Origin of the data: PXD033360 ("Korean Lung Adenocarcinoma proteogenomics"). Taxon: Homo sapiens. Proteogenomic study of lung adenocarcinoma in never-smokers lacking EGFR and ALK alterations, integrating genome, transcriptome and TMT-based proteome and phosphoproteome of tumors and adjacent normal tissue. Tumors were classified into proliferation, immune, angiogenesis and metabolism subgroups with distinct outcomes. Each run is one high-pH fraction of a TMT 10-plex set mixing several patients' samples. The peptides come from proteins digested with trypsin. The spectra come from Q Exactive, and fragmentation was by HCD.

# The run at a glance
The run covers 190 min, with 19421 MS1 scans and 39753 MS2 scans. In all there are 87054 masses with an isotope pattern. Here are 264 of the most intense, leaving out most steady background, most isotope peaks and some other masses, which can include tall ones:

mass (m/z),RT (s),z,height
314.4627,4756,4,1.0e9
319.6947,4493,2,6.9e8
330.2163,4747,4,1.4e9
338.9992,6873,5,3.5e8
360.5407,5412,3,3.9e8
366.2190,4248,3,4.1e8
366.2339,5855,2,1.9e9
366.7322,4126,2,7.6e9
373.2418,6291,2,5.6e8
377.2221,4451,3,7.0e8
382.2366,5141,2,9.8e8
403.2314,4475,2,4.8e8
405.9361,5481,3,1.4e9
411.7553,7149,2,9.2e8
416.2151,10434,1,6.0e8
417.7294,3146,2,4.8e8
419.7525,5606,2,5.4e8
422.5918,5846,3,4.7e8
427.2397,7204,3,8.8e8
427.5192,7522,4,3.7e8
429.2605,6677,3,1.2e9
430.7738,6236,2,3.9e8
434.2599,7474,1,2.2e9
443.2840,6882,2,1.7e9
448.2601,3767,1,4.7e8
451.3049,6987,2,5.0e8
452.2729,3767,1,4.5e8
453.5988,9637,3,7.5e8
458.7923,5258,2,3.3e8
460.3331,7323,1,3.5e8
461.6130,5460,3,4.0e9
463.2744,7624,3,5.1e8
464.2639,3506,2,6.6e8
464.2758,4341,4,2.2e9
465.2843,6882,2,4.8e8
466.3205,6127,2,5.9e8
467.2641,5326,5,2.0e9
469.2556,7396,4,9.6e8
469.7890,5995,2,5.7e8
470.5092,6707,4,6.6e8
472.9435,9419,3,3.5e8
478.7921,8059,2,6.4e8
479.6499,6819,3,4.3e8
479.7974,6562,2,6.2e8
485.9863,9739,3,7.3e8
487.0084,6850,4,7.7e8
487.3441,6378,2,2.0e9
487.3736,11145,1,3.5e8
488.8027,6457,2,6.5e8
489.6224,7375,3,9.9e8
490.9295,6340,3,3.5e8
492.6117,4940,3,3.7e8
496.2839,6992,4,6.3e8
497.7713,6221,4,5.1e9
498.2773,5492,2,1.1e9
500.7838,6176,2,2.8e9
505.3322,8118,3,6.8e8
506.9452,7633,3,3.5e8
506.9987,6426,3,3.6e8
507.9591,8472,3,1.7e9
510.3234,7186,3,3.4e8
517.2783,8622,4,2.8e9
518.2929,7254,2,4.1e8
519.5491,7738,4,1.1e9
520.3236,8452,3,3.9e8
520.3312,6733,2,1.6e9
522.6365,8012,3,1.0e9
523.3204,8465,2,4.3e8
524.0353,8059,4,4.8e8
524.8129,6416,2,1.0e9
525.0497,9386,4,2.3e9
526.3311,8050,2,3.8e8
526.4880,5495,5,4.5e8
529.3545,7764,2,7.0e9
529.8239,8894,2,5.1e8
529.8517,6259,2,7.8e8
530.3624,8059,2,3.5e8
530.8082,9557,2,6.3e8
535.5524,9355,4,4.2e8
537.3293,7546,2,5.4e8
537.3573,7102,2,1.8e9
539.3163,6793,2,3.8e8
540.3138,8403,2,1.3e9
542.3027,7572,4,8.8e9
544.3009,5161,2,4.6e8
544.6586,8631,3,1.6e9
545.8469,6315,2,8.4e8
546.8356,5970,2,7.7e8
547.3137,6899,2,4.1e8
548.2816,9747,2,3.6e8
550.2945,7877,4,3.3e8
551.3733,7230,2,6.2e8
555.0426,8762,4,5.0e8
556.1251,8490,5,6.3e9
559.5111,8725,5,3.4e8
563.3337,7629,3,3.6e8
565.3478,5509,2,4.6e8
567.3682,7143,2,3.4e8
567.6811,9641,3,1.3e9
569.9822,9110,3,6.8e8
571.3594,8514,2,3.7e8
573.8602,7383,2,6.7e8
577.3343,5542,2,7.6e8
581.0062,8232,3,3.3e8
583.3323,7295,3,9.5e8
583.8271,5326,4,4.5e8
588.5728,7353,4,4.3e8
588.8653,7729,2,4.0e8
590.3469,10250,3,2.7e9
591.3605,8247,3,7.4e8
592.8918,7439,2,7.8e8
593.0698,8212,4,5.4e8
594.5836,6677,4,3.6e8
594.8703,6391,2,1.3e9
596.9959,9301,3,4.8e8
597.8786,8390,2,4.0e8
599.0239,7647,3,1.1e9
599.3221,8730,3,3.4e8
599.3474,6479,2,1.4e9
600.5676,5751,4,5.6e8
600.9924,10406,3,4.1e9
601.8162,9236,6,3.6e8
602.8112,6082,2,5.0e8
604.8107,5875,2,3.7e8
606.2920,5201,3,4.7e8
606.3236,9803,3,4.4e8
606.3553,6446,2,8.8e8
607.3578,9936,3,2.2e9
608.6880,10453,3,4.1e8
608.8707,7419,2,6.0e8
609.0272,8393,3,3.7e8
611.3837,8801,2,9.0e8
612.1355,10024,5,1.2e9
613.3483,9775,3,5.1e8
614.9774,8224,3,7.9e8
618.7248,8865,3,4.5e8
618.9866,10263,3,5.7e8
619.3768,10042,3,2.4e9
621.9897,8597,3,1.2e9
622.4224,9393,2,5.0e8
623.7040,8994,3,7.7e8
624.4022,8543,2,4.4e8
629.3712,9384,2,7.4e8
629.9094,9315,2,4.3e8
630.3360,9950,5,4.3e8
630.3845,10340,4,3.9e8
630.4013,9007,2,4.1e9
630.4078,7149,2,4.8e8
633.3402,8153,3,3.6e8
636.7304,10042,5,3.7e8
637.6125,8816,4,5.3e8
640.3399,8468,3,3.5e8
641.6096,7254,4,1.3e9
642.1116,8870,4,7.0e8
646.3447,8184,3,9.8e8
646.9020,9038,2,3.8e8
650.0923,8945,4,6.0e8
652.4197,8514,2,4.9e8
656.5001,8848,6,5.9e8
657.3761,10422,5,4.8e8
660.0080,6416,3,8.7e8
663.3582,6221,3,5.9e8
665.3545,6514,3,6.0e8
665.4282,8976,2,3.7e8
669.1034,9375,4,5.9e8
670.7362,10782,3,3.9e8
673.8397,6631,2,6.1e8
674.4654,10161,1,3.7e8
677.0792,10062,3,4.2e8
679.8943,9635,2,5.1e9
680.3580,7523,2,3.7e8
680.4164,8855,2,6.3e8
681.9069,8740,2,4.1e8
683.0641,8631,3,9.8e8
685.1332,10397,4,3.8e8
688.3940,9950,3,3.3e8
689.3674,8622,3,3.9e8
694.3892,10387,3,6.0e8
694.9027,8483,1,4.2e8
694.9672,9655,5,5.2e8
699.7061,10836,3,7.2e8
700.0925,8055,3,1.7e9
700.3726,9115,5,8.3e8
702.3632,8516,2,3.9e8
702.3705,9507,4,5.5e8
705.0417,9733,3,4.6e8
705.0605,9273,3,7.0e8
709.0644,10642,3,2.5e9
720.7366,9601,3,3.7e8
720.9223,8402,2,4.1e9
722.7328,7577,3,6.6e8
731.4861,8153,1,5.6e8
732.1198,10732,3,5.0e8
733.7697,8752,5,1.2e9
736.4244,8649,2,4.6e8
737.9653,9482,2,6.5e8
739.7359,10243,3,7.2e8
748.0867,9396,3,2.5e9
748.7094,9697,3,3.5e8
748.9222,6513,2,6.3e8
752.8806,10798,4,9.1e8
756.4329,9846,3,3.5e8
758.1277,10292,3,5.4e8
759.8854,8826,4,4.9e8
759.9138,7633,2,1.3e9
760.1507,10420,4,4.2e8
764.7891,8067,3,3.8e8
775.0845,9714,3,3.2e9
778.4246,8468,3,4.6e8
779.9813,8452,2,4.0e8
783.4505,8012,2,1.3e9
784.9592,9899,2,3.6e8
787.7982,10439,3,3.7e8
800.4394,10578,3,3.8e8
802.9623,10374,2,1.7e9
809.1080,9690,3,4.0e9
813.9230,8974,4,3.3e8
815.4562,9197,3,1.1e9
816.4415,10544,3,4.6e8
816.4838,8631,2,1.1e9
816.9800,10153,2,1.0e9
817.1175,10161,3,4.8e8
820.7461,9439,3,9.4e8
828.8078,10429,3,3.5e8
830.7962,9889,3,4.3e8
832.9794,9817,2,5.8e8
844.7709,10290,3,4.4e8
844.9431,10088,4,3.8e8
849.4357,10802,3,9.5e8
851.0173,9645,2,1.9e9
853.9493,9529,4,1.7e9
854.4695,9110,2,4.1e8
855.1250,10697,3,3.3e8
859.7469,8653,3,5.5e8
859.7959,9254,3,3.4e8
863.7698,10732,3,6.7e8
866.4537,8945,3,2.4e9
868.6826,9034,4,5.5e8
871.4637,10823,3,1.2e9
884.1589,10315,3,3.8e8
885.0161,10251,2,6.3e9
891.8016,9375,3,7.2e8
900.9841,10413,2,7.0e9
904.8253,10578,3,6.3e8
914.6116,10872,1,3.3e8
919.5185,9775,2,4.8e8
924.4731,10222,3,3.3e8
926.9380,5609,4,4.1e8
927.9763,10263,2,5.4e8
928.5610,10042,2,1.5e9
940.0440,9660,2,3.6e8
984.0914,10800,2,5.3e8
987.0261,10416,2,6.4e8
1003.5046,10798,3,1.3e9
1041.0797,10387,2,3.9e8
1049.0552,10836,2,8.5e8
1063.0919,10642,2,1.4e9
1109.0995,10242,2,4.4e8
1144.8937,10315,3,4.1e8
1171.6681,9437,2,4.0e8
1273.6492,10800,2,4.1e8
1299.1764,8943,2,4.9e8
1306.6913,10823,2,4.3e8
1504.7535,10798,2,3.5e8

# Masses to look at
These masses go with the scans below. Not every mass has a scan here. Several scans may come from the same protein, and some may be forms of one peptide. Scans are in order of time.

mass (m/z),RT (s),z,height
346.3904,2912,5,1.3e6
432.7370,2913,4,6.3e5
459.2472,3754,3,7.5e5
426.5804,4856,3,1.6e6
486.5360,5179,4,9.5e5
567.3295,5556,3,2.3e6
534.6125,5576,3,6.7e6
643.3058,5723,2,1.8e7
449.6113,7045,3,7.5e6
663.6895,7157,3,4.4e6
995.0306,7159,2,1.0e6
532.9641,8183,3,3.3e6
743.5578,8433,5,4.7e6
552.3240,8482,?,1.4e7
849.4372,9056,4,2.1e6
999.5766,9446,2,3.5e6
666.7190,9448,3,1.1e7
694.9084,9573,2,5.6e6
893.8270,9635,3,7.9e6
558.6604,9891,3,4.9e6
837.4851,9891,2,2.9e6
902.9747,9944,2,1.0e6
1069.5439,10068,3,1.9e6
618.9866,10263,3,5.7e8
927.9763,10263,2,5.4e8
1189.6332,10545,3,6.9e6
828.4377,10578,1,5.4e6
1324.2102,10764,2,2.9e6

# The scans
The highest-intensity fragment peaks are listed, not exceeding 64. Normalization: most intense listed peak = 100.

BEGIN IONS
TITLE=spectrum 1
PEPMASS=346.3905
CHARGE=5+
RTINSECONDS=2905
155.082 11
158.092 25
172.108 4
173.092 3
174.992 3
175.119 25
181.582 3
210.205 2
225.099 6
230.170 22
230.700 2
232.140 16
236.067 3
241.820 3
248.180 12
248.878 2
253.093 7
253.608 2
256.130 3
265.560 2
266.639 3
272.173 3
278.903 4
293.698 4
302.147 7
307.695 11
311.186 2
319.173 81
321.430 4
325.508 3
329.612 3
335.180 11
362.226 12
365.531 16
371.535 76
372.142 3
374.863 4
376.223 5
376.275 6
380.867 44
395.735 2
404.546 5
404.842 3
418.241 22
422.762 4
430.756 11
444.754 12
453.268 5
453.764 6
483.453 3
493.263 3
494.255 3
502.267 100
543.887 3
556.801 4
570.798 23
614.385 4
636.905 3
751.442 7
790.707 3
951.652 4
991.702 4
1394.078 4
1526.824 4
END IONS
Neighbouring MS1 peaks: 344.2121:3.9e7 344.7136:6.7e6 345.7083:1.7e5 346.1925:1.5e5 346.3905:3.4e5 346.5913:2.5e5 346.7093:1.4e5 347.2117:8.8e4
Likeliest peptide: [TMT6plex]-RVEHHDHAVVSGR - very high
Peak annotations: [(175.119, "y1"), (232.140, "y2"), (319.173, "y3"), (418.241, "y4"), (614.385, "b3"), (307.695, "b3²⁺"), (751.442, "b4"), (376.223, "b4²⁺"), (444.754, "b5²⁺"), (502.267, "b6²⁺"), (335.180, "b6³⁺"), (570.798, "b7²⁺"), (380.867, "b7³⁺"), (404.546, "b8³⁺"), (158.092, "y1-NH3"), (302.147, "y3-NH3"), (493.263, "b6-H2O²⁺"), (225.099, "HD-CO internal"), (253.093, "HD internal"), (230.170, "whole tag")]

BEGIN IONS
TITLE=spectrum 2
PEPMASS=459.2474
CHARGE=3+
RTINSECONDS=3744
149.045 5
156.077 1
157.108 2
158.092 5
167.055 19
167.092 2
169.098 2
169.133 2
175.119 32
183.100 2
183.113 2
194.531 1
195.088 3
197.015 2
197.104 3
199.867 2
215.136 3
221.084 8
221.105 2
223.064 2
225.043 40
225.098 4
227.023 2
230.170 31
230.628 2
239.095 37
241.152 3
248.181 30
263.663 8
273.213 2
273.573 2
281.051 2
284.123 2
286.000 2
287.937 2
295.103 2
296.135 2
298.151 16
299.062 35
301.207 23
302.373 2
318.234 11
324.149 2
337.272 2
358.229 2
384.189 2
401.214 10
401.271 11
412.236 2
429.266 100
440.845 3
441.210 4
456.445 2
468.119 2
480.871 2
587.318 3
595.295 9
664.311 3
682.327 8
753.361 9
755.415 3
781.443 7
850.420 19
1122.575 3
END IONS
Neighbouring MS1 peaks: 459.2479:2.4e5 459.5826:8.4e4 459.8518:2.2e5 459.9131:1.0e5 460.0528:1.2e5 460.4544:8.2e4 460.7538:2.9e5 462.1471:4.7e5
Likeliest peptide: [TMT6plex]-AQPPASHGPER - very high
Peak annotations: [(175.119, "y1"), (401.214, "y3"), (595.295, "y5"), (298.151, "y5²⁺"), (682.327, "y6"), (753.361, "y7"), (850.420, "y8"), (301.207, "b1"), (429.266, "b2"), (781.443, "b6"), (157.108, "y1-H2O"), (158.092, "y1-NH3"), (384.189, "y3-NH3"), (441.210, "y4-NH3"), (664.311, "y6-H2O"), (412.236, "b2-NH3"), (273.213, "a1"), (401.271, "a2"), (167.092, "HG-CO internal"), (169.098, "PA internal"), (195.088, "HG internal"), (197.104, "SH-CO internal"), (225.098, "SH internal"), (284.123, "GPE internal"), (296.135, "ASH internal"), (230.170, "whole tag")]

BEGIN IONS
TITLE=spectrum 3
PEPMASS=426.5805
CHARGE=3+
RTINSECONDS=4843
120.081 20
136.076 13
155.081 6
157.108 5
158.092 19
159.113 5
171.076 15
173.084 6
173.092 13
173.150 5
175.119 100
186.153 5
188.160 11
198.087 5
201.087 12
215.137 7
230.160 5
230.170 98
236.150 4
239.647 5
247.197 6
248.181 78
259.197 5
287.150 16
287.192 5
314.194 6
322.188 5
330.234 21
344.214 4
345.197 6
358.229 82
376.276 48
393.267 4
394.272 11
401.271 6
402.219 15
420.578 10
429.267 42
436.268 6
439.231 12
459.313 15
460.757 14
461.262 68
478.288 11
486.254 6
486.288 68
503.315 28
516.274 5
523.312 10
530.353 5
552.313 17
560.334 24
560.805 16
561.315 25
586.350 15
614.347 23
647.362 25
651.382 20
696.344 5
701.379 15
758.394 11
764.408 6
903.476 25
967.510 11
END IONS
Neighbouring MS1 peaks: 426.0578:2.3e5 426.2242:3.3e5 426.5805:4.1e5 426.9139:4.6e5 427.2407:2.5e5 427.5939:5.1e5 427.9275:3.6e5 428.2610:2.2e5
Likeliest peptide: [TMT6plex]-QAGQSVFRR - very high
Peak annotations: [(175.119, "y1"), (478.288, "y3"), (239.647, "y3²⁺"), (460.757, "y8²⁺"), (358.229, "b1"), (429.267, "b2"), (486.288, "b3"), (614.347, "b4"), (701.379, "b5"), (552.313, "b8²⁺"), (157.108, "y1-H2O"), (158.092, "y1-NH3"), (314.194, "y2-NH3"), (461.262, "y3-NH3"), (560.334, "y4-NH3"), (647.362, "y5-NH3"), (903.476, "y8-NH3"), (330.234, "a1"), (401.271, "a2"), (586.350, "a4"), (420.578, "parent-H2O³⁺"), (120.081, "F immonium"), (230.170, "whole tag")]

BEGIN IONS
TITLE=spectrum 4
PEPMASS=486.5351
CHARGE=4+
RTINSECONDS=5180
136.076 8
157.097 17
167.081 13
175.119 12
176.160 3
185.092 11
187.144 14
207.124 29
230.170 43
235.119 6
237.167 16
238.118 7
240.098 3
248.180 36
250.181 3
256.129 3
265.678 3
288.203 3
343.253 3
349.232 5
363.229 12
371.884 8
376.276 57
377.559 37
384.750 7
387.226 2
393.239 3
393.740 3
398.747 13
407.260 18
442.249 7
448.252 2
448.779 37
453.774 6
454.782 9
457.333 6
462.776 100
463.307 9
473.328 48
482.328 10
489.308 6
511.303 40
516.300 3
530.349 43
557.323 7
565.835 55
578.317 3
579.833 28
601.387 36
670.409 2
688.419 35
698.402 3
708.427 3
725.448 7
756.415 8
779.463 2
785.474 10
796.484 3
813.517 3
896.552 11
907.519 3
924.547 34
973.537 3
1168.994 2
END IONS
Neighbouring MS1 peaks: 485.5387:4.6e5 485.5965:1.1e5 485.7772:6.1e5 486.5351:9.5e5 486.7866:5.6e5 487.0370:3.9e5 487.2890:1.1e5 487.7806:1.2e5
Likeliest peptide: [TMT6plex]-LRPEAQPHPSAGPK[TMT6plex] - very high
Peak annotations: [(376.276, "y1"), (473.328, "y2"), (237.167, "y2²⁺"), (530.349, "y3"), (265.678, "y3²⁺"), (601.387, "y4"), (688.419, "y5"), (785.474, "y6"), (393.239, "y6²⁺"), (343.253, "b1"), (250.181, "b2²⁺"), (725.448, "b4"), (363.229, "b4²⁺"), (796.484, "b5"), (398.747, "b5²⁺"), (924.547, "b6"), (462.776, "b6²⁺"), (511.303, "b7²⁺"), (579.833, "b8²⁺"), (448.252, "b10³⁺"), (670.409, "y5-H2O"), (482.328, "b2-NH3"), (708.427, "b4-NH3"), (779.463, "b5-NH3"), (907.519, "b6-NH3"), (453.774, "b6-H2O²⁺"), (896.552, "a6"), (157.097, "PS-CO internal"), (167.081, "PS-H2O internal"), (185.092, "PS internal"), (207.124, "PH-CO internal"), (235.119, "PH internal"), (238.118, "PSA-H2O internal"), (256.129, "PSA internal"), (230.170, "whole tag"), (393.740, "y6²⁺ M+1")]

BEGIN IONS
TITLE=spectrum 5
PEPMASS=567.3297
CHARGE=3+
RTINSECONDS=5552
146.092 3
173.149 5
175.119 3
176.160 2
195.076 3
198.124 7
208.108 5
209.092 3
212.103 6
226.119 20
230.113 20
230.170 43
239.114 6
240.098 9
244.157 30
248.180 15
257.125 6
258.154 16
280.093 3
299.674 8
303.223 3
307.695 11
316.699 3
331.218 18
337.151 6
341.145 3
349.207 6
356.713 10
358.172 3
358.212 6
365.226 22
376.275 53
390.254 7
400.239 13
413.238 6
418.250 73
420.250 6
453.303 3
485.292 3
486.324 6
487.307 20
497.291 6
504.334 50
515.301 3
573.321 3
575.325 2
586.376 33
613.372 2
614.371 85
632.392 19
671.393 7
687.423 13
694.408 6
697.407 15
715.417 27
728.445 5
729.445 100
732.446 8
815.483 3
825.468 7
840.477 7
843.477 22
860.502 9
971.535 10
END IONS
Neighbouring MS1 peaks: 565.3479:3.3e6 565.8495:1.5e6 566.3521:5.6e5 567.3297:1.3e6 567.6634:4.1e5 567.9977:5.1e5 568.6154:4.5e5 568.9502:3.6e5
Likeliest peptide: [TMT6plex]-TSPVTQQPQQK[TMT6plex] - very high
Peak annotations: [(376.275, "y1"), (504.334, "y2"), (632.392, "y3"), (316.699, "y3²⁺"), (729.445, "y4"), (365.226, "y4²⁺"), (331.218, "b1"), (418.250, "b2"), (515.301, "b3"), (614.371, "b4"), (715.417, "b5"), (843.477, "b6"), (971.535, "b7"), (486.324, "y2-H2O"), (244.157, "y2-NH3²⁺"), (356.713, "y4-NH3²⁺"), (840.477, "y5-NH3"), (400.239, "b2-H2O"), (497.291, "b3-H2O"), (697.407, "b5-H2O"), (825.468, "b6-H2O"), (303.223, "a1"), (390.254, "a2"), (487.307, "a3"), (586.376, "a4"), (687.423, "a5"), (815.483, "a6"), (198.124, "QP-CO internal"), (212.103, "TQ-H2O internal"), (226.119, "QP internal"), (230.113, "TQ internal"), (257.125, "QQ internal"), (358.172, "TQQ internal"), (230.170, "whole tag")]

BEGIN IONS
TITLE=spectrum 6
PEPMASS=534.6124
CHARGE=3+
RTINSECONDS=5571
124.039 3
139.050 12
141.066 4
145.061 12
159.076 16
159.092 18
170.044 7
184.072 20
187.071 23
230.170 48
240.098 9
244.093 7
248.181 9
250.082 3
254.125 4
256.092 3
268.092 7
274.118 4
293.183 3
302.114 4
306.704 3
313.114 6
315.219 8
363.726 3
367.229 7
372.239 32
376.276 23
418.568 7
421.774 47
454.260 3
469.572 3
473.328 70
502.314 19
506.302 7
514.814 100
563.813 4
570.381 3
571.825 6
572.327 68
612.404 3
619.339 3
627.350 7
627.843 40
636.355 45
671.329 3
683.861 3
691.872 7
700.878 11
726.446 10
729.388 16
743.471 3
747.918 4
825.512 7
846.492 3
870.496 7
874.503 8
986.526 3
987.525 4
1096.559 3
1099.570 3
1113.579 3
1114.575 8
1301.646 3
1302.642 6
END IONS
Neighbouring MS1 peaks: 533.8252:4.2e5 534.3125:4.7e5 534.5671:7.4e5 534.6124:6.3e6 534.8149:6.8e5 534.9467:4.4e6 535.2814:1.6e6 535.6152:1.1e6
Likeliest peptide: GSGEQDWVNRPK[TMT6plex] - very high
Peak annotations: [(376.276, "y1"), (473.328, "y2"), (315.219, "y3²⁺"), (743.471, "y4"), (372.239, "y4²⁺"), (421.774, "y5²⁺"), (514.814, "y6²⁺"), (572.327, "y7²⁺"), (636.355, "y8²⁺"), (700.878, "y9²⁺"), (729.388, "y10²⁺"), (145.061, "b2"), (612.404, "y3-NH3"), (306.704, "y3-NH3²⁺"), (726.446, "y4-NH3"), (363.726, "y4-NH3²⁺"), (825.512, "y5-NH3"), (506.302, "y6-NH3²⁺"), (563.813, "y7-NH3²⁺"), (627.350, "y8-H2O²⁺"), (627.843, "y8-NH3²⁺"), (691.872, "y9-H2O²⁺"), (184.072, "b3-H2O"), (313.114, "b4-H2O"), (159.076, "GE-CO internal"), (187.071, "GE internal"), (244.093, "QD internal"), (274.118, "DW-CO internal"), (302.114, "DW internal"), (159.092, "W immonium"), (230.170, "whole tag")]

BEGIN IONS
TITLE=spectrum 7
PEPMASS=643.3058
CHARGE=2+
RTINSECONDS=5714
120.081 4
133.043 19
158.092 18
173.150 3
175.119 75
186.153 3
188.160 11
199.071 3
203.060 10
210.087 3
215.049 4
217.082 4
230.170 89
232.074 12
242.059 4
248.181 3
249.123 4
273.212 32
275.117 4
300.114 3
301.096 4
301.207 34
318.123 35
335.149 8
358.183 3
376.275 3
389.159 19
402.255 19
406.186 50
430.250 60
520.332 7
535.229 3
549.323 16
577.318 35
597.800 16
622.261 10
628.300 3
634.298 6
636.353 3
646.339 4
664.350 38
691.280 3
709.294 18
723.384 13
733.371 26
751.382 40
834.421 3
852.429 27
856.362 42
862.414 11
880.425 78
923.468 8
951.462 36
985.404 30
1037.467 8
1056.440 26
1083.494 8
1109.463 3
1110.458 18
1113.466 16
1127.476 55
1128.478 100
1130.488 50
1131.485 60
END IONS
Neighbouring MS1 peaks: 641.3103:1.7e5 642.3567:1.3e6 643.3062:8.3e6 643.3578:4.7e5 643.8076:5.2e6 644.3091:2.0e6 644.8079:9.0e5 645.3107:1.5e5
Likeliest peptide: [TMT6plex]-AEFSSEAC[Carbamidomethyl]R - very high
Peak annotations: [(175.119, "y1"), (335.149, "y2"), (406.186, "y3"), (535.229, "y4"), (622.261, "y5"), (709.294, "y6"), (856.362, "y7"), (985.404, "y8"), (301.207, "b1"), (430.250, "b2"), (577.318, "b3"), (664.350, "b4"), (751.382, "b5"), (880.425, "b6"), (951.462, "b7"), (158.092, "y1-NH3"), (318.123, "y2-NH3"), (389.159, "y3-NH3"), (691.280, "y6-H2O"), (646.339, "b4-H2O"), (733.371, "b5-H2O"), (862.414, "b6-H2O"), (273.212, "a1"), (402.255, "a2"), (549.323, "a3"), (636.353, "a4"), (723.384, "a5"), (852.429, "a6"), (923.468, "a7"), (634.298, "parent-H2O²⁺"), (199.071, "SE-H2O internal"), (217.082, "SE internal"), (232.074, "AC[Carbamidomethyl] internal"), (120.081, "F immonium"), (133.043, "C(cam) immonium"), (230.170, "whole tag")]

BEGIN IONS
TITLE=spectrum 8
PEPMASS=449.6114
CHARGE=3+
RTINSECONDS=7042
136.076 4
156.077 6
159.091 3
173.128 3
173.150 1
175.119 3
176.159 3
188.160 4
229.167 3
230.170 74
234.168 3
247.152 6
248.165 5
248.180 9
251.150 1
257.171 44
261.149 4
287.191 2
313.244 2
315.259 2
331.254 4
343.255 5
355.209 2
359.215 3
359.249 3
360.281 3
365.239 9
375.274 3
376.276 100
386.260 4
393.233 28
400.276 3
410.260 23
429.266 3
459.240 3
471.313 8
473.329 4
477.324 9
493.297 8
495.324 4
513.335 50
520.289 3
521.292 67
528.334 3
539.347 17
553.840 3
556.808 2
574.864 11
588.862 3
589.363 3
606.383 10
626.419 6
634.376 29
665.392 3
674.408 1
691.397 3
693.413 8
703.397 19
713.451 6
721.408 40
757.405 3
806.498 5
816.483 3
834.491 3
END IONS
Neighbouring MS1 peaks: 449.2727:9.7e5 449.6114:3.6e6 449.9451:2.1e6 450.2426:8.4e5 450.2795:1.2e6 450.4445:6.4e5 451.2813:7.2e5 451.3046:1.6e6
Likeliest peptide: [TMT6plex]-YQLSIHK[TMT6plex] - very high
Peak annotations: [(376.276, "y1"), (513.335, "y2"), (257.171, "y2²⁺"), (626.419, "y3"), (713.451, "y4"), (393.233, "b1"), (521.292, "b2"), (634.376, "b3"), (721.408, "b4"), (834.491, "b5"), (359.249, "y1-NH3"), (495.324, "y2-H2O"), (703.397, "b4-H2O"), (816.483, "b5-H2O"), (365.239, "a1"), (493.297, "a2"), (606.383, "a3"), (693.413, "a4"), (806.498, "a5"), (251.150, "IH internal"), (136.076, "Y immonium"), (230.170, "whole tag")]

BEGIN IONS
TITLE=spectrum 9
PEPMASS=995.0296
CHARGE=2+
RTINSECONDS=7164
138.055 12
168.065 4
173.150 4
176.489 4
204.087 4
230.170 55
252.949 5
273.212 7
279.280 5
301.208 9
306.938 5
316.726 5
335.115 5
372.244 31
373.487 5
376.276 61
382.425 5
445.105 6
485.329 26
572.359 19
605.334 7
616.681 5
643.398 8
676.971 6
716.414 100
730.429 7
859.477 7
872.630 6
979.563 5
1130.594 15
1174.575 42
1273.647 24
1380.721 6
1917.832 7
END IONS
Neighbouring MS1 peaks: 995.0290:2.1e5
Likeliest peptide: [TMT6plex]-AALSASEGEEVPQDK[TMT6plex] - very high
Peak annotations: [(376.276, "y1"), (716.414, "y4"), (1130.594, "y8"), (301.208, "b1"), (372.244, "b2"), (485.329, "b3"), (572.359, "b4"), (643.398, "b5"), (730.429, "b6"), (859.477, "b7"), (1174.575, "b10"), (1273.647, "b11"), (273.212, "a1"), (230.170, "whole tag")]

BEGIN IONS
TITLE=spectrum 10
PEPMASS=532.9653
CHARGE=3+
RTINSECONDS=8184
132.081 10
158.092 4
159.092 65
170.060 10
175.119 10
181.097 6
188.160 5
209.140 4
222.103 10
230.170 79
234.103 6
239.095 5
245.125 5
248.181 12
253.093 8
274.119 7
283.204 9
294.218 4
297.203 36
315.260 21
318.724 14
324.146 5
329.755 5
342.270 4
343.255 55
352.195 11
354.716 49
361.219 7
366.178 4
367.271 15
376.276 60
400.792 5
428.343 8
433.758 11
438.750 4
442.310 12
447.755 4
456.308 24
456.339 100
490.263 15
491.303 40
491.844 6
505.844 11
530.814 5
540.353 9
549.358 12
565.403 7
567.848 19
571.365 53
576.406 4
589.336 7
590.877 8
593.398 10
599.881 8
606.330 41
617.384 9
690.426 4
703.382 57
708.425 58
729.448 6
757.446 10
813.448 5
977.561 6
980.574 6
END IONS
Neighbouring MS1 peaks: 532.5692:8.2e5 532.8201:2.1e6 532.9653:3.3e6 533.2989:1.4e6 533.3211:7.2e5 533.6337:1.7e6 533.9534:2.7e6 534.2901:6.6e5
Likeliest peptide: [TMT6plex]-ILHDWPDDK[TMT6plex] - very high
Peak annotations: [(376.276, "y1"), (491.303, "y2"), (606.330, "y3"), (703.382, "y4"), (352.195, "y4²⁺"), (343.255, "b1"), (456.339, "b2"), (593.398, "b3"), (297.203, "b3²⁺"), (708.425, "b4"), (354.716, "b4²⁺"), (447.755, "b5²⁺"), (438.750, "b5-H2O²⁺"), (315.260, "a1"), (428.343, "a2"), (565.403, "a3"), (253.093, "HD internal"), (366.178, "LHD internal"), (159.092, "W immonium"), (230.170, "whole tag")]

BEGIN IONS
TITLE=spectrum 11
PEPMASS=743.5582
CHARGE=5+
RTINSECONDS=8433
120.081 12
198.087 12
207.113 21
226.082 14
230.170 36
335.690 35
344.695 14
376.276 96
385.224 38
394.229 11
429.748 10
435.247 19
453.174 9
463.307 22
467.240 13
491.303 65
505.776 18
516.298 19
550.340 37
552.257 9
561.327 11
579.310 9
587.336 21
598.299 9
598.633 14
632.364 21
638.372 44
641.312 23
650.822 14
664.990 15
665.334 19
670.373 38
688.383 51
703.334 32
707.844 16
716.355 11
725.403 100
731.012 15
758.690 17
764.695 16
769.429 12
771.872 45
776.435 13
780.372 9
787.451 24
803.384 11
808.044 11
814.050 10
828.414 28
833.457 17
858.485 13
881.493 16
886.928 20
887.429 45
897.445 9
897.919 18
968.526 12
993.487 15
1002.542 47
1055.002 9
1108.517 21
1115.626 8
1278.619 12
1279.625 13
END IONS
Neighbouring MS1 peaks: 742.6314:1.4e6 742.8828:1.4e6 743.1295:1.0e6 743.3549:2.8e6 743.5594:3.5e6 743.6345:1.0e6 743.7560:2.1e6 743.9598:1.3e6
Likeliest peptide: [TMT6plex]-MTVAHM[Oxidation]WFDNQIHEADTTENQSGVSFDK[TMT6plex] via the M+1 peak - moderate
Peak annotations: [(376.276, "y1"), (491.303, "y2"), (638.372, "y3"), (725.403, "y4"), (881.493, "y6"), (968.526, "y7"), (561.327, "b3"), (632.364, "b4"), (769.429, "b5"), (453.174, "HEAD internal"), (120.081, "F immonium"), (230.170, "whole tag")]

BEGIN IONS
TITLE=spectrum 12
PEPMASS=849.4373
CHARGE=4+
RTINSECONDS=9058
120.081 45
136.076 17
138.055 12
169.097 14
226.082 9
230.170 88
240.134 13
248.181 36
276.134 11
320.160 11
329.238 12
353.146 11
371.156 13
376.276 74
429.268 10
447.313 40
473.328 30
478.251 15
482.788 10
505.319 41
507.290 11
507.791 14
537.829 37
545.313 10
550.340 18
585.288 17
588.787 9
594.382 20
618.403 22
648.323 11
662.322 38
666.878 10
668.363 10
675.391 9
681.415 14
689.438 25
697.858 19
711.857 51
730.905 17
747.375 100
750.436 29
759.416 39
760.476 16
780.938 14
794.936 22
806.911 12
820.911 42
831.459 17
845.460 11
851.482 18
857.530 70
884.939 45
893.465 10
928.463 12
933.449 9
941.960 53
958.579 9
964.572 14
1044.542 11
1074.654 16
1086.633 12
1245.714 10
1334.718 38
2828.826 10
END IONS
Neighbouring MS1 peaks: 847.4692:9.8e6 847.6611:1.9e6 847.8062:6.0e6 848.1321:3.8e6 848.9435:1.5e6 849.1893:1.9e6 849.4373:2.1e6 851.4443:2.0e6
Likeliest peptide: [TMT6plex]-SVEERDSGSFVAFQNIPGSELM[Oxidation]SSFAK[TMT6plex] via the M+1 peak - low or [TMT6plex]-SVEERDSGSFVAFQNIP[Oxidation]GSELMSSFAK[TMT6plex] via the M+1 peak - low
Peak annotations, taking the likeliest candidate: [(376.276, "y1"), (447.313, "y2"), (594.382, "y3"), (681.415, "y4"), (545.313, "b3"), (588.787, "b9²⁺"), (662.322, "b10²⁺"), (711.857, "b11²⁺"), (747.375, "b12²⁺"), (820.911, "b13²⁺"), (884.939, "b14²⁺"), (941.960, "b15²⁺"), (750.436, "y5-H2O"), (851.482, "y6-CH4SO"), (964.572, "y7-CH4SO"), (1334.718, "y11-CH4SO"), (928.463, "b6-NH3"), (933.449, "b15-NH3²⁺"), (371.156, "PGSE internal"), (120.081, "F immonium"), (230.170, "whole tag")]

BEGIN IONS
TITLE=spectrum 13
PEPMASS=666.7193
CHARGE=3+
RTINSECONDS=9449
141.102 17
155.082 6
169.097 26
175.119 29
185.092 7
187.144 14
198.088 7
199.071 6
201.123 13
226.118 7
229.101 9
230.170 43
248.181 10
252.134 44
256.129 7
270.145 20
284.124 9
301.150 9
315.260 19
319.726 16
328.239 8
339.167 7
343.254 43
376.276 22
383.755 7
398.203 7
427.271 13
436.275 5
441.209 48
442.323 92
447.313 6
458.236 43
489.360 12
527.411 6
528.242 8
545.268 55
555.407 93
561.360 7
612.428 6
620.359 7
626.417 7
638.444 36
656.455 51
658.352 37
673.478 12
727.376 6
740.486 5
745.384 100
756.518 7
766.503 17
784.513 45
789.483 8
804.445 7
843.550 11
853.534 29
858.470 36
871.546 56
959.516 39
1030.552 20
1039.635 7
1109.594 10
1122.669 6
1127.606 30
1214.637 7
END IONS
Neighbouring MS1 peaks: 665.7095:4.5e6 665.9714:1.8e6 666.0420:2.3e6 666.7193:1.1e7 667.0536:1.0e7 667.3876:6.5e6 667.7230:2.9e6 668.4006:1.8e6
Likeliest peptide: [TMT6plex]-IVLTQSPATLSLSPGER - very high
Peak annotations: [(175.119, "y1"), (458.236, "y4"), (545.268, "y5"), (658.352, "y6"), (745.384, "y7"), (858.470, "y8"), (959.516, "y9"), (1030.552, "y10"), (1127.606, "y11"), (1214.637, "y12"), (343.254, "b1"), (442.323, "b2"), (555.407, "b3"), (656.455, "b4"), (784.513, "b5"), (871.546, "b6"), (1039.635, "b8"), (441.209, "y4-NH3"), (528.242, "y5-NH3"), (727.376, "y7-H2O"), (1109.594, "y11-H2O"), (638.444, "b4-H2O"), (766.503, "b5-H2O"), (853.534, "b6-H2O"), (1122.669, "b9-H2O"), (315.260, "a1"), (527.411, "a3"), (756.518, "a5"), (843.550, "a6"), (141.102, "PA-CO internal"), (155.082, "PG internal"), (169.097, "PA internal"), (185.092, "SP internal"), (201.123, "LS internal"), (252.134, "PAT-H2O internal"), (256.129, "SPA internal"), (270.145, "PAT internal"), (284.124, "PGE internal"), (230.170, "whole tag")]

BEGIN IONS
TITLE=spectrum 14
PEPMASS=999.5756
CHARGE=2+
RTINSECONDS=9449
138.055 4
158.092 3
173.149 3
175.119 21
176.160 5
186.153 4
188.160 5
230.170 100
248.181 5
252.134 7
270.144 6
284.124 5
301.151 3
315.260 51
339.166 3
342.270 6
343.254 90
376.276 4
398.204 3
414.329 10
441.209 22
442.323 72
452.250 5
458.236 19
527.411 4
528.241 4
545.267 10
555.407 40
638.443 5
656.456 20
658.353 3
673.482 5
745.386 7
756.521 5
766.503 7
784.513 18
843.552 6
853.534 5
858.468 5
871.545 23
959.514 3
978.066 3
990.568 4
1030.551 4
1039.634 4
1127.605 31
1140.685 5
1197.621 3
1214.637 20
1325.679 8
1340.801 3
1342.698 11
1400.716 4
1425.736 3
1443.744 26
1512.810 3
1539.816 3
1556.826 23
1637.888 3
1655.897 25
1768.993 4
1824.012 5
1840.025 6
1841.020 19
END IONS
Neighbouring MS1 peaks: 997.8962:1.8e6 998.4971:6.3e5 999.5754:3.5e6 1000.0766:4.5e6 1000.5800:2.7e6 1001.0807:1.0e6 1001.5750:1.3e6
Same neutral mass as scan 13, in a different charge state and at about the same time. Recurring here: that scan's y5, y6, y7, y8, y9, y10, y11 and y12.
Likeliest peptide: [TMT6plex]-IVLTQSPATLSLSPGER - very high
Peak annotations: [(175.119, "y1"), (458.236, "y4"), (545.267, "y5"), (658.353, "y6"), (745.386, "y7"), (858.468, "y8"), (959.514, "y9"), (1030.551, "y10"), (1127.605, "y11"), (1214.637, "y12"), (1342.698, "y13"), (1443.744, "y14"), (1556.826, "y15"), (1655.897, "y16"), (343.254, "b1"), (442.323, "b2"), (555.407, "b3"), (656.456, "b4"), (784.513, "b5"), (871.545, "b6"), (1039.634, "b8"), (1140.685, "b9"), (1340.801, "b11"), (158.092, "y1-NH3"), (441.209, "y4-NH3"), (528.241, "y5-NH3"), (1197.621, "y12-NH3"), (1325.679, "y13-NH3"), (1425.736, "y14-H2O"), (1637.888, "y16-H2O"), (638.443, "b4-H2O"), (766.503, "b5-H2O"), (853.534, "b6-H2O"), (315.260, "a1"), (414.329, "a2"), (527.411, "a3"), (756.521, "a5"), (843.552, "a6"), (990.568, "parent-H2O²⁺"), (252.134, "PAT-H2O internal"), (270.144, "PAT internal"), (284.124, "PGE internal"), (230.170, "whole tag")]

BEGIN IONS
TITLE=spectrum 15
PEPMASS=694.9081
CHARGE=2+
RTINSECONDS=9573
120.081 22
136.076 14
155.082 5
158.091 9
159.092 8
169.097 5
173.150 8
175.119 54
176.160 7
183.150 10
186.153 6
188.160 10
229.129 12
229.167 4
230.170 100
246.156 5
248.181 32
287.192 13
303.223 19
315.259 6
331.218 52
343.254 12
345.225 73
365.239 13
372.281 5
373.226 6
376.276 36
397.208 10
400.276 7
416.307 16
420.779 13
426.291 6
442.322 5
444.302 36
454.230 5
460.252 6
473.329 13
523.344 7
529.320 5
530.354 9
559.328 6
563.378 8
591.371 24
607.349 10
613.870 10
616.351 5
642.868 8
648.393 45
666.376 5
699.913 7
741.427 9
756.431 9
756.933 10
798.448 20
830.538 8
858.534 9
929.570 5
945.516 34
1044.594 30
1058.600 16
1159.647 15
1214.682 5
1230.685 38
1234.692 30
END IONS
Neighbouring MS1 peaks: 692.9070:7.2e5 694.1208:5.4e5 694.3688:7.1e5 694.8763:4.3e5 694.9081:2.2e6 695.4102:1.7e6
Likeliest peptide: [TMT6plex]-TIFGPIADVAR - very high
Peak annotations: [(175.119, "y1"), (246.156, "y2"), (345.225, "y3"), (460.252, "y4"), (741.427, "y7"), (798.448, "y8"), (945.516, "y9"), (1058.600, "y10"), (331.218, "b1"), (444.302, "b2"), (591.371, "b3"), (648.393, "b4"), (858.534, "b6"), (929.570, "b7"), (1044.594, "b8"), (158.091, "y1-NH3"), (229.129, "y2-NH3"), (426.291, "b2-H2O"), (303.223, "a1"), (416.307, "a2"), (563.378, "a3"), (830.538, "a6"), (155.082, "GP internal"), (397.208, "PIAD internal"), (120.081, "F immonium"), (230.170, "whole tag")]

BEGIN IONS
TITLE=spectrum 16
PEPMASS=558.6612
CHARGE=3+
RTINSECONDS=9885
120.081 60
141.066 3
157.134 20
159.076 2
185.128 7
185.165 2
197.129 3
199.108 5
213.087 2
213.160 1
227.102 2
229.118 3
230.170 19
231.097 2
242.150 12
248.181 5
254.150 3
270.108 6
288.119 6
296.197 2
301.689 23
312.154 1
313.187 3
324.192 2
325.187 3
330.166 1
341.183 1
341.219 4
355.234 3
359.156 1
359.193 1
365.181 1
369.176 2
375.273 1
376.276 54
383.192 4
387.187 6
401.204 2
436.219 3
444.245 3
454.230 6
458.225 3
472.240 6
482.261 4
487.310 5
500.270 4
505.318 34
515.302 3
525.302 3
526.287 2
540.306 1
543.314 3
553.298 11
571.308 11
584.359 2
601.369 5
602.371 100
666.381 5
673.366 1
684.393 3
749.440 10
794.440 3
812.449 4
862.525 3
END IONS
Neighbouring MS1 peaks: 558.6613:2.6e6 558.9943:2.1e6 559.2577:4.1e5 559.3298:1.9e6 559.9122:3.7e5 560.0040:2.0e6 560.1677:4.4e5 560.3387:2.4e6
Likeliest peptide: ALGTEVIQLFPEK[TMT6plex] - very high
Peak annotations: [(376.276, "y1"), (505.318, "y2"), (602.371, "y3"), (301.689, "y3²⁺"), (749.440, "y4"), (862.525, "y5"), (185.128, "b2"), (242.150, "b3"), (472.240, "b5"), (571.308, "b6"), (684.393, "b7"), (812.449, "b8"), (487.310, "y2-H2O"), (584.359, "y3-H2O"), (325.187, "b4-H2O"), (454.230, "b5-H2O"), (553.298, "b6-H2O"), (794.440, "b8-H2O"), (157.134, "a2"), (444.245, "a5"), (543.314, "a6"), (141.066, "GT-H2O internal"), (159.076, "GT internal"), (185.165, "VI-CO internal"), (199.108, "PE-CO internal"), (213.087, "TE-H2O internal"), (213.160, "VI internal"), (227.102, "PE internal"), (229.118, "EV internal"), (231.097, "TE internal"), (270.108, "GTE-H2O internal"), (288.119, "GTE internal"), (312.154, "TEV-H2O internal"), (330.166, "TEV internal"), (341.219, "VIQ internal"), (355.234, "IQL internal"), (387.187, "GTEV internal"), (401.204, "LGTE internal"), (120.081, "F immonium"), (230.170, "whole tag")]

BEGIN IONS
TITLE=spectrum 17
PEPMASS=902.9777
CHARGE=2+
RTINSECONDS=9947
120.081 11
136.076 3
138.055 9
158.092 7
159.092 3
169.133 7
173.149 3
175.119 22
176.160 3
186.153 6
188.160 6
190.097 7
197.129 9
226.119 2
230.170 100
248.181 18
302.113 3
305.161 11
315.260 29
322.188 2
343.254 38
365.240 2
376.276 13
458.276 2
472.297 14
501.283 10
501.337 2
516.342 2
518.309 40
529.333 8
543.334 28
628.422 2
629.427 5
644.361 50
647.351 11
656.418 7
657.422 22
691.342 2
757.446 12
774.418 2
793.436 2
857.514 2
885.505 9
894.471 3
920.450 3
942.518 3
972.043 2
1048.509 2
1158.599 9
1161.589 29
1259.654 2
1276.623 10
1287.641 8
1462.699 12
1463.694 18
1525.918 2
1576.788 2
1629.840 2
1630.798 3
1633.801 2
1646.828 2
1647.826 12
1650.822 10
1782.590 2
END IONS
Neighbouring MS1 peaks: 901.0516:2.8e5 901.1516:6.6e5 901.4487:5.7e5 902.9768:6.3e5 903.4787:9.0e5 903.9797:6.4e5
Likeliest peptide: [TMT6plex]-IWDLQGSEEPVFR - very high
Peak annotations: [(175.119, "y1"), (322.188, "y2"), (518.309, "y4"), (647.351, "y5"), (920.450, "y8"), (1048.509, "y9"), (1161.589, "y10"), (1276.623, "y11"), (1462.699, "y12"), (343.254, "b1"), (529.333, "b2"), (644.361, "b3"), (757.446, "b4"), (885.505, "b5"), (942.518, "b6"), (1158.599, "b8"), (1287.641, "b9"), (158.092, "y1-NH3"), (305.161, "y2-NH3"), (501.283, "y4-NH3"), (315.260, "a1"), (501.337, "a2"), (857.514, "a5"), (1259.654, "a9"), (894.471, "parent-NH3²⁺"), (169.133, "PV-CO internal"), (197.129, "PV internal"), (302.113, "WD internal"), (120.081, "F immonium"), (159.092, "W immonium"), (230.170, "whole tag"), (1463.694, "y12 M+1")]

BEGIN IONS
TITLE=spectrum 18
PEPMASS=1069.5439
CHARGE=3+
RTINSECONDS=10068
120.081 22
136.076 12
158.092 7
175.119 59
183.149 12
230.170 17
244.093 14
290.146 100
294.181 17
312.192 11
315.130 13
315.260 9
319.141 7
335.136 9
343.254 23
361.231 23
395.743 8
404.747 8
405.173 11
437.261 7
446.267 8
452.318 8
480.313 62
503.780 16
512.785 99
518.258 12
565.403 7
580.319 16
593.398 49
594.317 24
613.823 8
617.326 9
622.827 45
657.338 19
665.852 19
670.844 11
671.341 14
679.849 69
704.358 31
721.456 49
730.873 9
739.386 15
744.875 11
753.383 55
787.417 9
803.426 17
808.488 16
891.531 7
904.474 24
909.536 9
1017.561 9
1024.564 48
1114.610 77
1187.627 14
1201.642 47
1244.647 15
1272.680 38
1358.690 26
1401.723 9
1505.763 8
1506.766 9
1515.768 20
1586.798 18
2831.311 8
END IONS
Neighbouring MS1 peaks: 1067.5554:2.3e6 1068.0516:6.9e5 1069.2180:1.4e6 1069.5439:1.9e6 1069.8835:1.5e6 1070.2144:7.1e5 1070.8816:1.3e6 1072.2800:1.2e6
Likeliest peptide: [TMT6plex]-LHLQSTDYGNFLANEASPLTVSVIDDR via the M+2 peak - high
Peak annotations: [(175.119, "y1"), (290.146, "y2"), (405.173, "y3"), (518.258, "y4"), (617.326, "y5"), (704.358, "y6"), (803.426, "y7"), (904.474, "y8"), (1017.561, "y9"), (1114.610, "y10"), (1201.642, "y11"), (1272.680, "y12"), (1401.723, "y13"), (1515.768, "y14"), (1586.798, "y15"), (343.254, "b1"), (480.313, "b2"), (593.398, "b3"), (721.456, "b4"), (361.231, "b4²⁺"), (808.488, "b5"), (404.747, "b5²⁺"), (909.536, "b6"), (1024.564, "b7"), (512.785, "b7²⁺"), (1187.627, "b8"), (594.317, "b8²⁺"), (1244.647, "b9"), (622.827, "b9²⁺"), (1358.690, "b10"), (679.849, "b10²⁺"), (1505.763, "b11"), (753.383, "b11²⁺"), (158.092, "y1-NH3"), (395.743, "b5-H2O²⁺"), (891.531, "b6-H2O"), (446.267, "b6-H2O²⁺"), (503.780, "b7-H2O²⁺"), (613.823, "b9-H2O²⁺"), (670.844, "b10-H2O²⁺"), (671.341, "b10-NH3²⁺"), (744.875, "b11-NH3²⁺"), (1506.766, "b26-H2O²⁺"), (315.260, "a1"), (452.318, "a2"), (565.403, "a3"), (244.093, "NE internal"), (294.181, "PLT-H2O internal"), (312.192, "PLT internal"), (315.130, "ANE internal"), (319.141, "GNF internal"), (335.136, "YGN internal"), (120.081, "F immonium"), (136.076, "Y immonium"), (230.170, "whole tag")]

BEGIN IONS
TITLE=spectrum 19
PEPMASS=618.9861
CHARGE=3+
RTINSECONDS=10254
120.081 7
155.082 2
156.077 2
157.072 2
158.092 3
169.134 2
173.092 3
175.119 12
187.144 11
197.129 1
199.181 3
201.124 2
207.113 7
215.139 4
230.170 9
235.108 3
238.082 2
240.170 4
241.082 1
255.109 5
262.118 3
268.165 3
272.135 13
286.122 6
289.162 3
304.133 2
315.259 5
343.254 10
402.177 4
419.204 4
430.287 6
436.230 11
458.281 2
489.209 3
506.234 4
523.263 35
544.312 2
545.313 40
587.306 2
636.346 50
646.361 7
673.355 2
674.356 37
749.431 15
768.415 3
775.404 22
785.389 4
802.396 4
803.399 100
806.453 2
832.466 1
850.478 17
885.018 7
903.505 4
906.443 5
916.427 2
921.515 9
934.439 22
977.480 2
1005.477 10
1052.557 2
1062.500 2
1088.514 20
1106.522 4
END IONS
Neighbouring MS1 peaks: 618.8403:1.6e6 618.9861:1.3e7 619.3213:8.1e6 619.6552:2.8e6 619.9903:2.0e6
Likeliest peptide: [TMT6plex]-LSDEEMATILSFNR - very high
Peak annotations: [(175.119, "y1"), (289.162, "y2"), (436.230, "y3"), (523.263, "y4"), (636.346, "y5"), (749.431, "y6"), (850.478, "y7"), (921.515, "y8"), (1052.557, "y9"), (343.254, "b1"), (430.287, "b2"), (545.313, "b3"), (674.356, "b4"), (803.399, "b5"), (934.439, "b6"), (1005.477, "b7"), (1106.522, "b8"), (158.092, "y1-NH3"), (272.135, "y2-NH3"), (419.204, "y3-NH3"), (506.234, "y4-NH3"), (832.466, "y7-H2O"), (903.505, "y8-H2O"), (785.389, "b5-H2O"), (916.427, "b6-H2O"), (1088.514, "b8-H2O"), (315.259, "a1"), (646.361, "a4"), (775.404, "a5"), (906.443, "a6"), (977.480, "a7"), (155.082, "AT-H2O internal"), (173.092, "AT internal"), (187.144, "TI-CO internal"), (197.129, "TI-H2O internal"), (201.124, "LS internal"), (207.113, "SF-CO internal"), (215.139, "TI internal"), (235.108, "SF internal"), (262.118, "FN internal"), (286.122, "MAT-H2O internal"), (304.133, "MAT internal"), (120.081, "F immonium"), (230.170, "whole tag")]

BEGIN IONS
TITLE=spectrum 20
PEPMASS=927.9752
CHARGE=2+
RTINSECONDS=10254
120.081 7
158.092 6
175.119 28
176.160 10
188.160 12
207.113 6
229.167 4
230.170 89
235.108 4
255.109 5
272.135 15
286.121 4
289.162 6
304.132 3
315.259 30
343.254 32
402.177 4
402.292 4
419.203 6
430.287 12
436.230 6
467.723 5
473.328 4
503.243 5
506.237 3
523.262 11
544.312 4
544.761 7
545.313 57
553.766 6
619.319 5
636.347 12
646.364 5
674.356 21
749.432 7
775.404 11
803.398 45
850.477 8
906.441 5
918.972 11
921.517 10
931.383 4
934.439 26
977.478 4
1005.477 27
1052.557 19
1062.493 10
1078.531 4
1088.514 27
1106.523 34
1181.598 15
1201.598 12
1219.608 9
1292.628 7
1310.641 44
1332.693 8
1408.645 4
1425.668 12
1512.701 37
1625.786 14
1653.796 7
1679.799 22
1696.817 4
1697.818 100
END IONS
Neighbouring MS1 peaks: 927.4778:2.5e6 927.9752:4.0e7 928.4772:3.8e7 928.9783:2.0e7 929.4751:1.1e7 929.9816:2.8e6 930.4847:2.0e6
Same neutral mass as scan 19, at another charge and at about the same time. Recurring here: scan 19's y2, y3, y4, y5, y6, y7, y8 and y9.
Likeliest peptide: [TMT6plex]-LSDEEMATILSFNR - very high
Peak annotations: [(175.119, "y1"), (289.162, "y2"), (436.230, "y3"), (523.262, "y4"), (636.347, "y5"), (749.432, "y6"), (850.477, "y7"), (921.517, "y8"), (1052.557, "y9"), (1181.598, "y10"), (1310.641, "y11"), (1425.668, "y12"), (1512.701, "y13"), (343.254, "b1"), (430.287, "b2"), (545.313, "b3"), (674.356, "b4"), (803.398, "b5"), (934.439, "b6"), (1005.477, "b7"), (1106.523, "b8"), (1219.608, "b9"), (1332.693, "b10"), (158.092, "y1-NH3"), (272.135, "y2-NH3"), (419.203, "y3-NH3"), (506.237, "y4-NH3"), (619.319, "y5-NH3"), (1292.628, "y11-H2O"), (1408.645, "y12-NH3"), (1088.514, "b8-H2O"), (1201.598, "b9-H2O"), (315.259, "a1"), (402.292, "a2"), (646.364, "a4"), (775.404, "a5"), (906.441, "a6"), (977.478, "a7"), (1078.531, "a8"), (918.972, "parent-H2O²⁺"), (207.113, "SF-CO internal"), (235.108, "SF internal"), (286.121, "MAT-H2O internal"), (304.132, "MAT internal"), (120.081, "F immonium"), (230.170, "whole tag")]

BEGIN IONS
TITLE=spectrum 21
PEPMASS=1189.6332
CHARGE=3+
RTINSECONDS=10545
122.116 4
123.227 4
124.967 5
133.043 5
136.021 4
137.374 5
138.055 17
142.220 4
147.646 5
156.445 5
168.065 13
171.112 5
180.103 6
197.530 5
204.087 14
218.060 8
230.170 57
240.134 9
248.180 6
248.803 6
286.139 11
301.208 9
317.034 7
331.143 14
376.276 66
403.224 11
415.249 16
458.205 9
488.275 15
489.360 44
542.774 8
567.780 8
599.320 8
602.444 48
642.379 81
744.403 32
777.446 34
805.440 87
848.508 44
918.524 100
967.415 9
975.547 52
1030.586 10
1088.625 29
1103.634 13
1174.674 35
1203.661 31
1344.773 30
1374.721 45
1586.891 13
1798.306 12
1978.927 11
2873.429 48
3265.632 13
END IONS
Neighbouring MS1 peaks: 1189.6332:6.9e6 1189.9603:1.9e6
Likeliest peptide: [TMT6plex]-ANLNYIGLDGNIGC[Carbamidomethyl]LVNGAGLAM[Oxidation]ATMDIIK[TMT6plex] - high
Peak annotations: [(376.276, "y1"), (489.360, "y2"), (602.444, "y3"), (848.508, "y5"), (301.208, "b1"), (415.249, "b2"), (642.379, "b4"), (805.440, "b5"), (918.524, "b6"), (975.547, "b7"), (1088.625, "b8"), (1203.661, "b9"), (1374.721, "b11"), (1103.634, "y8-CH4SO"), (1174.674, "y9-CH4SO"), (1344.773, "y11-CH4SO"), (777.446, "a5"), (171.112, "IG internal"), (218.060, "GC[Carbamidomethyl] internal"), (286.139, "GLD internal"), (331.143, "IGC[Carbamidomethyl] internal"), (133.043, "C(cam) immonium"), (230.170, "whole tag")]

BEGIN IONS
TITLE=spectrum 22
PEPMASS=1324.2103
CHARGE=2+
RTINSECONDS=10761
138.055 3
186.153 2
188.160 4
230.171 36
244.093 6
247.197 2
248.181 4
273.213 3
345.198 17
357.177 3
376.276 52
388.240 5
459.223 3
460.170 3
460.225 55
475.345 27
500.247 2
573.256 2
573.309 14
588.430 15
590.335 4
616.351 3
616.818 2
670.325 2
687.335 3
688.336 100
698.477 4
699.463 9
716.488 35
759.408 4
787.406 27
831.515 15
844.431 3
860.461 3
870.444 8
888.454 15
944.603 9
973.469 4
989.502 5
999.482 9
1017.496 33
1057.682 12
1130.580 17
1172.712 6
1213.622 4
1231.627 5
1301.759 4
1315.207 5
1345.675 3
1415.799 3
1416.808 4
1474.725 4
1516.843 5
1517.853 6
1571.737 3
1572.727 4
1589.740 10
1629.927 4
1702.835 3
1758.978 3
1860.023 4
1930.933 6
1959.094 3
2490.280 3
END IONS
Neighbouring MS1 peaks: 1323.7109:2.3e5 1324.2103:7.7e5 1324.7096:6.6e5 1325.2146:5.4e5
Likeliest peptide: [TMT6plex]-DDLDVTELTNEDLLDQLVK[TMT6plex] via the M+1 peak - very high
Peak annotations: [(376.276, "y1"), (475.345, "y2"), (588.430, "y3"), (716.488, "y4"), (831.515, "y5"), (944.603, "y6"), (1057.682, "y7"), (1172.712, "y8"), (1301.759, "y9"), (1415.799, "y10"), (1516.843, "y11"), (1629.927, "y12"), (1758.978, "y13"), (1860.023, "y14"), (1959.094, "y15"), (345.198, "b1"), (460.225, "b2"), (573.309, "b3"), (688.336, "b4"), (787.406, "b5"), (888.454, "b6"), (1017.496, "b7"), (1130.580, "b8"), (1231.627, "b9"), (1345.675, "b10"), (1474.725, "b11"), (1589.740, "b12"), (1702.835, "b13"), (1930.933, "b15"), (698.477, "y4-H2O"), (699.463, "y4-NH3"), (670.325, "b4-H2O"), (870.444, "b6-H2O"), (999.482, "b7-H2O"), (1213.622, "b9-H2O"), (1571.737, "b12-H2O"), (1572.727, "b12-NH3"), (759.408, "a5"), (860.461, "a6"), (989.502, "a7"), (1315.207, "parent-NH3²⁺"), (244.093, "NE internal"), (357.177, "LDQ internal"), (460.170, "TNED internal"), (230.171, "whole tag"), (1416.808, "y10 M+1"), (1517.853, "y11 M+1")]

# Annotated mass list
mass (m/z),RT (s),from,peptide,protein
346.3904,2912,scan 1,[TMT6plex]-RVEHHDHAVVSGR,AIFM1
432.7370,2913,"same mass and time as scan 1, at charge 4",[TMT6plex]-RVEHHDHAVVSGR,AIFM1
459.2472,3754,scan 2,[TMT6plex]-AQPPASHGPER,BAG3
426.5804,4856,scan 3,[TMT6plex]-QAGQSVFRR,MIF4GD
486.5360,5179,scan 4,[TMT6plex]-LRPEAQPHPSAGPK[TMT6plex],TJP1
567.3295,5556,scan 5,[TMT6plex]-TSPVTQQPQQK[TMT6plex],EXD2
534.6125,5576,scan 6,GSGEQDWVNRPK[TMT6plex],IRF2BP2
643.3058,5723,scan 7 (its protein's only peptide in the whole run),[TMT6plex]-AEFSSEAC[Carbamidomethyl]R,SELENOF (rests on one peptide)
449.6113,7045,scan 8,[TMT6plex]-YQLSIHK[TMT6plex],ATP1A1
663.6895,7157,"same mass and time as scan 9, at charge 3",[TMT6plex]-AALSASEGEEVPQDK[TMT6plex],AIFM1
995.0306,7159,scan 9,[TMT6plex]-AALSASEGEEVPQDK[TMT6plex],AIFM1
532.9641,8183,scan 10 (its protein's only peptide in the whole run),[TMT6plex]-ILHDWPDDK[TMT6plex],ASMTL (rests on one peptide)
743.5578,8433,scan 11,[TMT6plex]-MTVAHM[Oxidation]WFDNQIHEADTTENQSGVSFDK[TMT6plex] via the M+1 peak (uncertain),"ATP1A1, if the peptide is right"
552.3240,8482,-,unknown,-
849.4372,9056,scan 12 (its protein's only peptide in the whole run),[TMT6plex]-SVEERDSGSFVAFQNIPGSELM[Oxidation]SSFAK[TMT6plex] via the M+1 peak (site uncertain),TMPO (rests on one peptide)
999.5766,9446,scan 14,[TMT6plex]-IVLTQSPATLSLSPGER,IGKV3D-11 (or a close relative)
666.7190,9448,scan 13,[TMT6plex]-IVLTQSPATLSLSPGER,IGKV3D-11 (or a close relative)
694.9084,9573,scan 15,[TMT6plex]-TIFGPIADVAR,TJP1
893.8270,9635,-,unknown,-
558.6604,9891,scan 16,ALGTEVIQLFPEK[TMT6plex],AIFM1
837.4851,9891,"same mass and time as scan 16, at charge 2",ALGTEVIQLFPEK[TMT6plex],AIFM1
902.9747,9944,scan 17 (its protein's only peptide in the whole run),[TMT6plex]-IWDLQGSEEPVFR,WDR74 (rests on one peptide)
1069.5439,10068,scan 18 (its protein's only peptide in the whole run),[TMT6plex]-LHLQSTDYGNFLANEASPLTVSVIDDR via the M+2 peak,ATP6V0D1 (rests on one peptide)
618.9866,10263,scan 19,[TMT6plex]-LSDEEMATILSFNR,AKR1B10 (or a close relative)
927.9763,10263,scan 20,[TMT6plex]-LSDEEMATILSFNR,AKR1B10 (or a close relative)
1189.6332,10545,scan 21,[TMT6plex]-ANLNYIGLDGNIGC[Carbamidomethyl]LVNGAGLAM[Oxidation]ATMDIIK[TMT6plex],SUCLA2
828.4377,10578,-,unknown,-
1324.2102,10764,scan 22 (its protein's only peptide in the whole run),[TMT6plex]-DDLDVTELTNEDLLDQLVK[TMT6plex] via the M+1 peak,TMPO (rests on one peptide)

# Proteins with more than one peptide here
- Scans 1, 9 and 16: 3 peptides of Apoptosis-inducing factor 1, mitochondrial (AIFM1, O95831). These scans cover residues 113-127, 325-337 and 451-463 of its 613 residues.
- Scans 4 and 15: 2 peptides of Tight junction protein 1 (TJP1, Q07157). These scans cover residues 648-658 and 1171-1184 of its 1748 residues.
- Scans 12 and 22: 2 peptides of Lamina-associated polypeptide 2, isoform alpha (TMPO, P42166). These scans cover residues 108-126 and 436-462 of its 694 residues.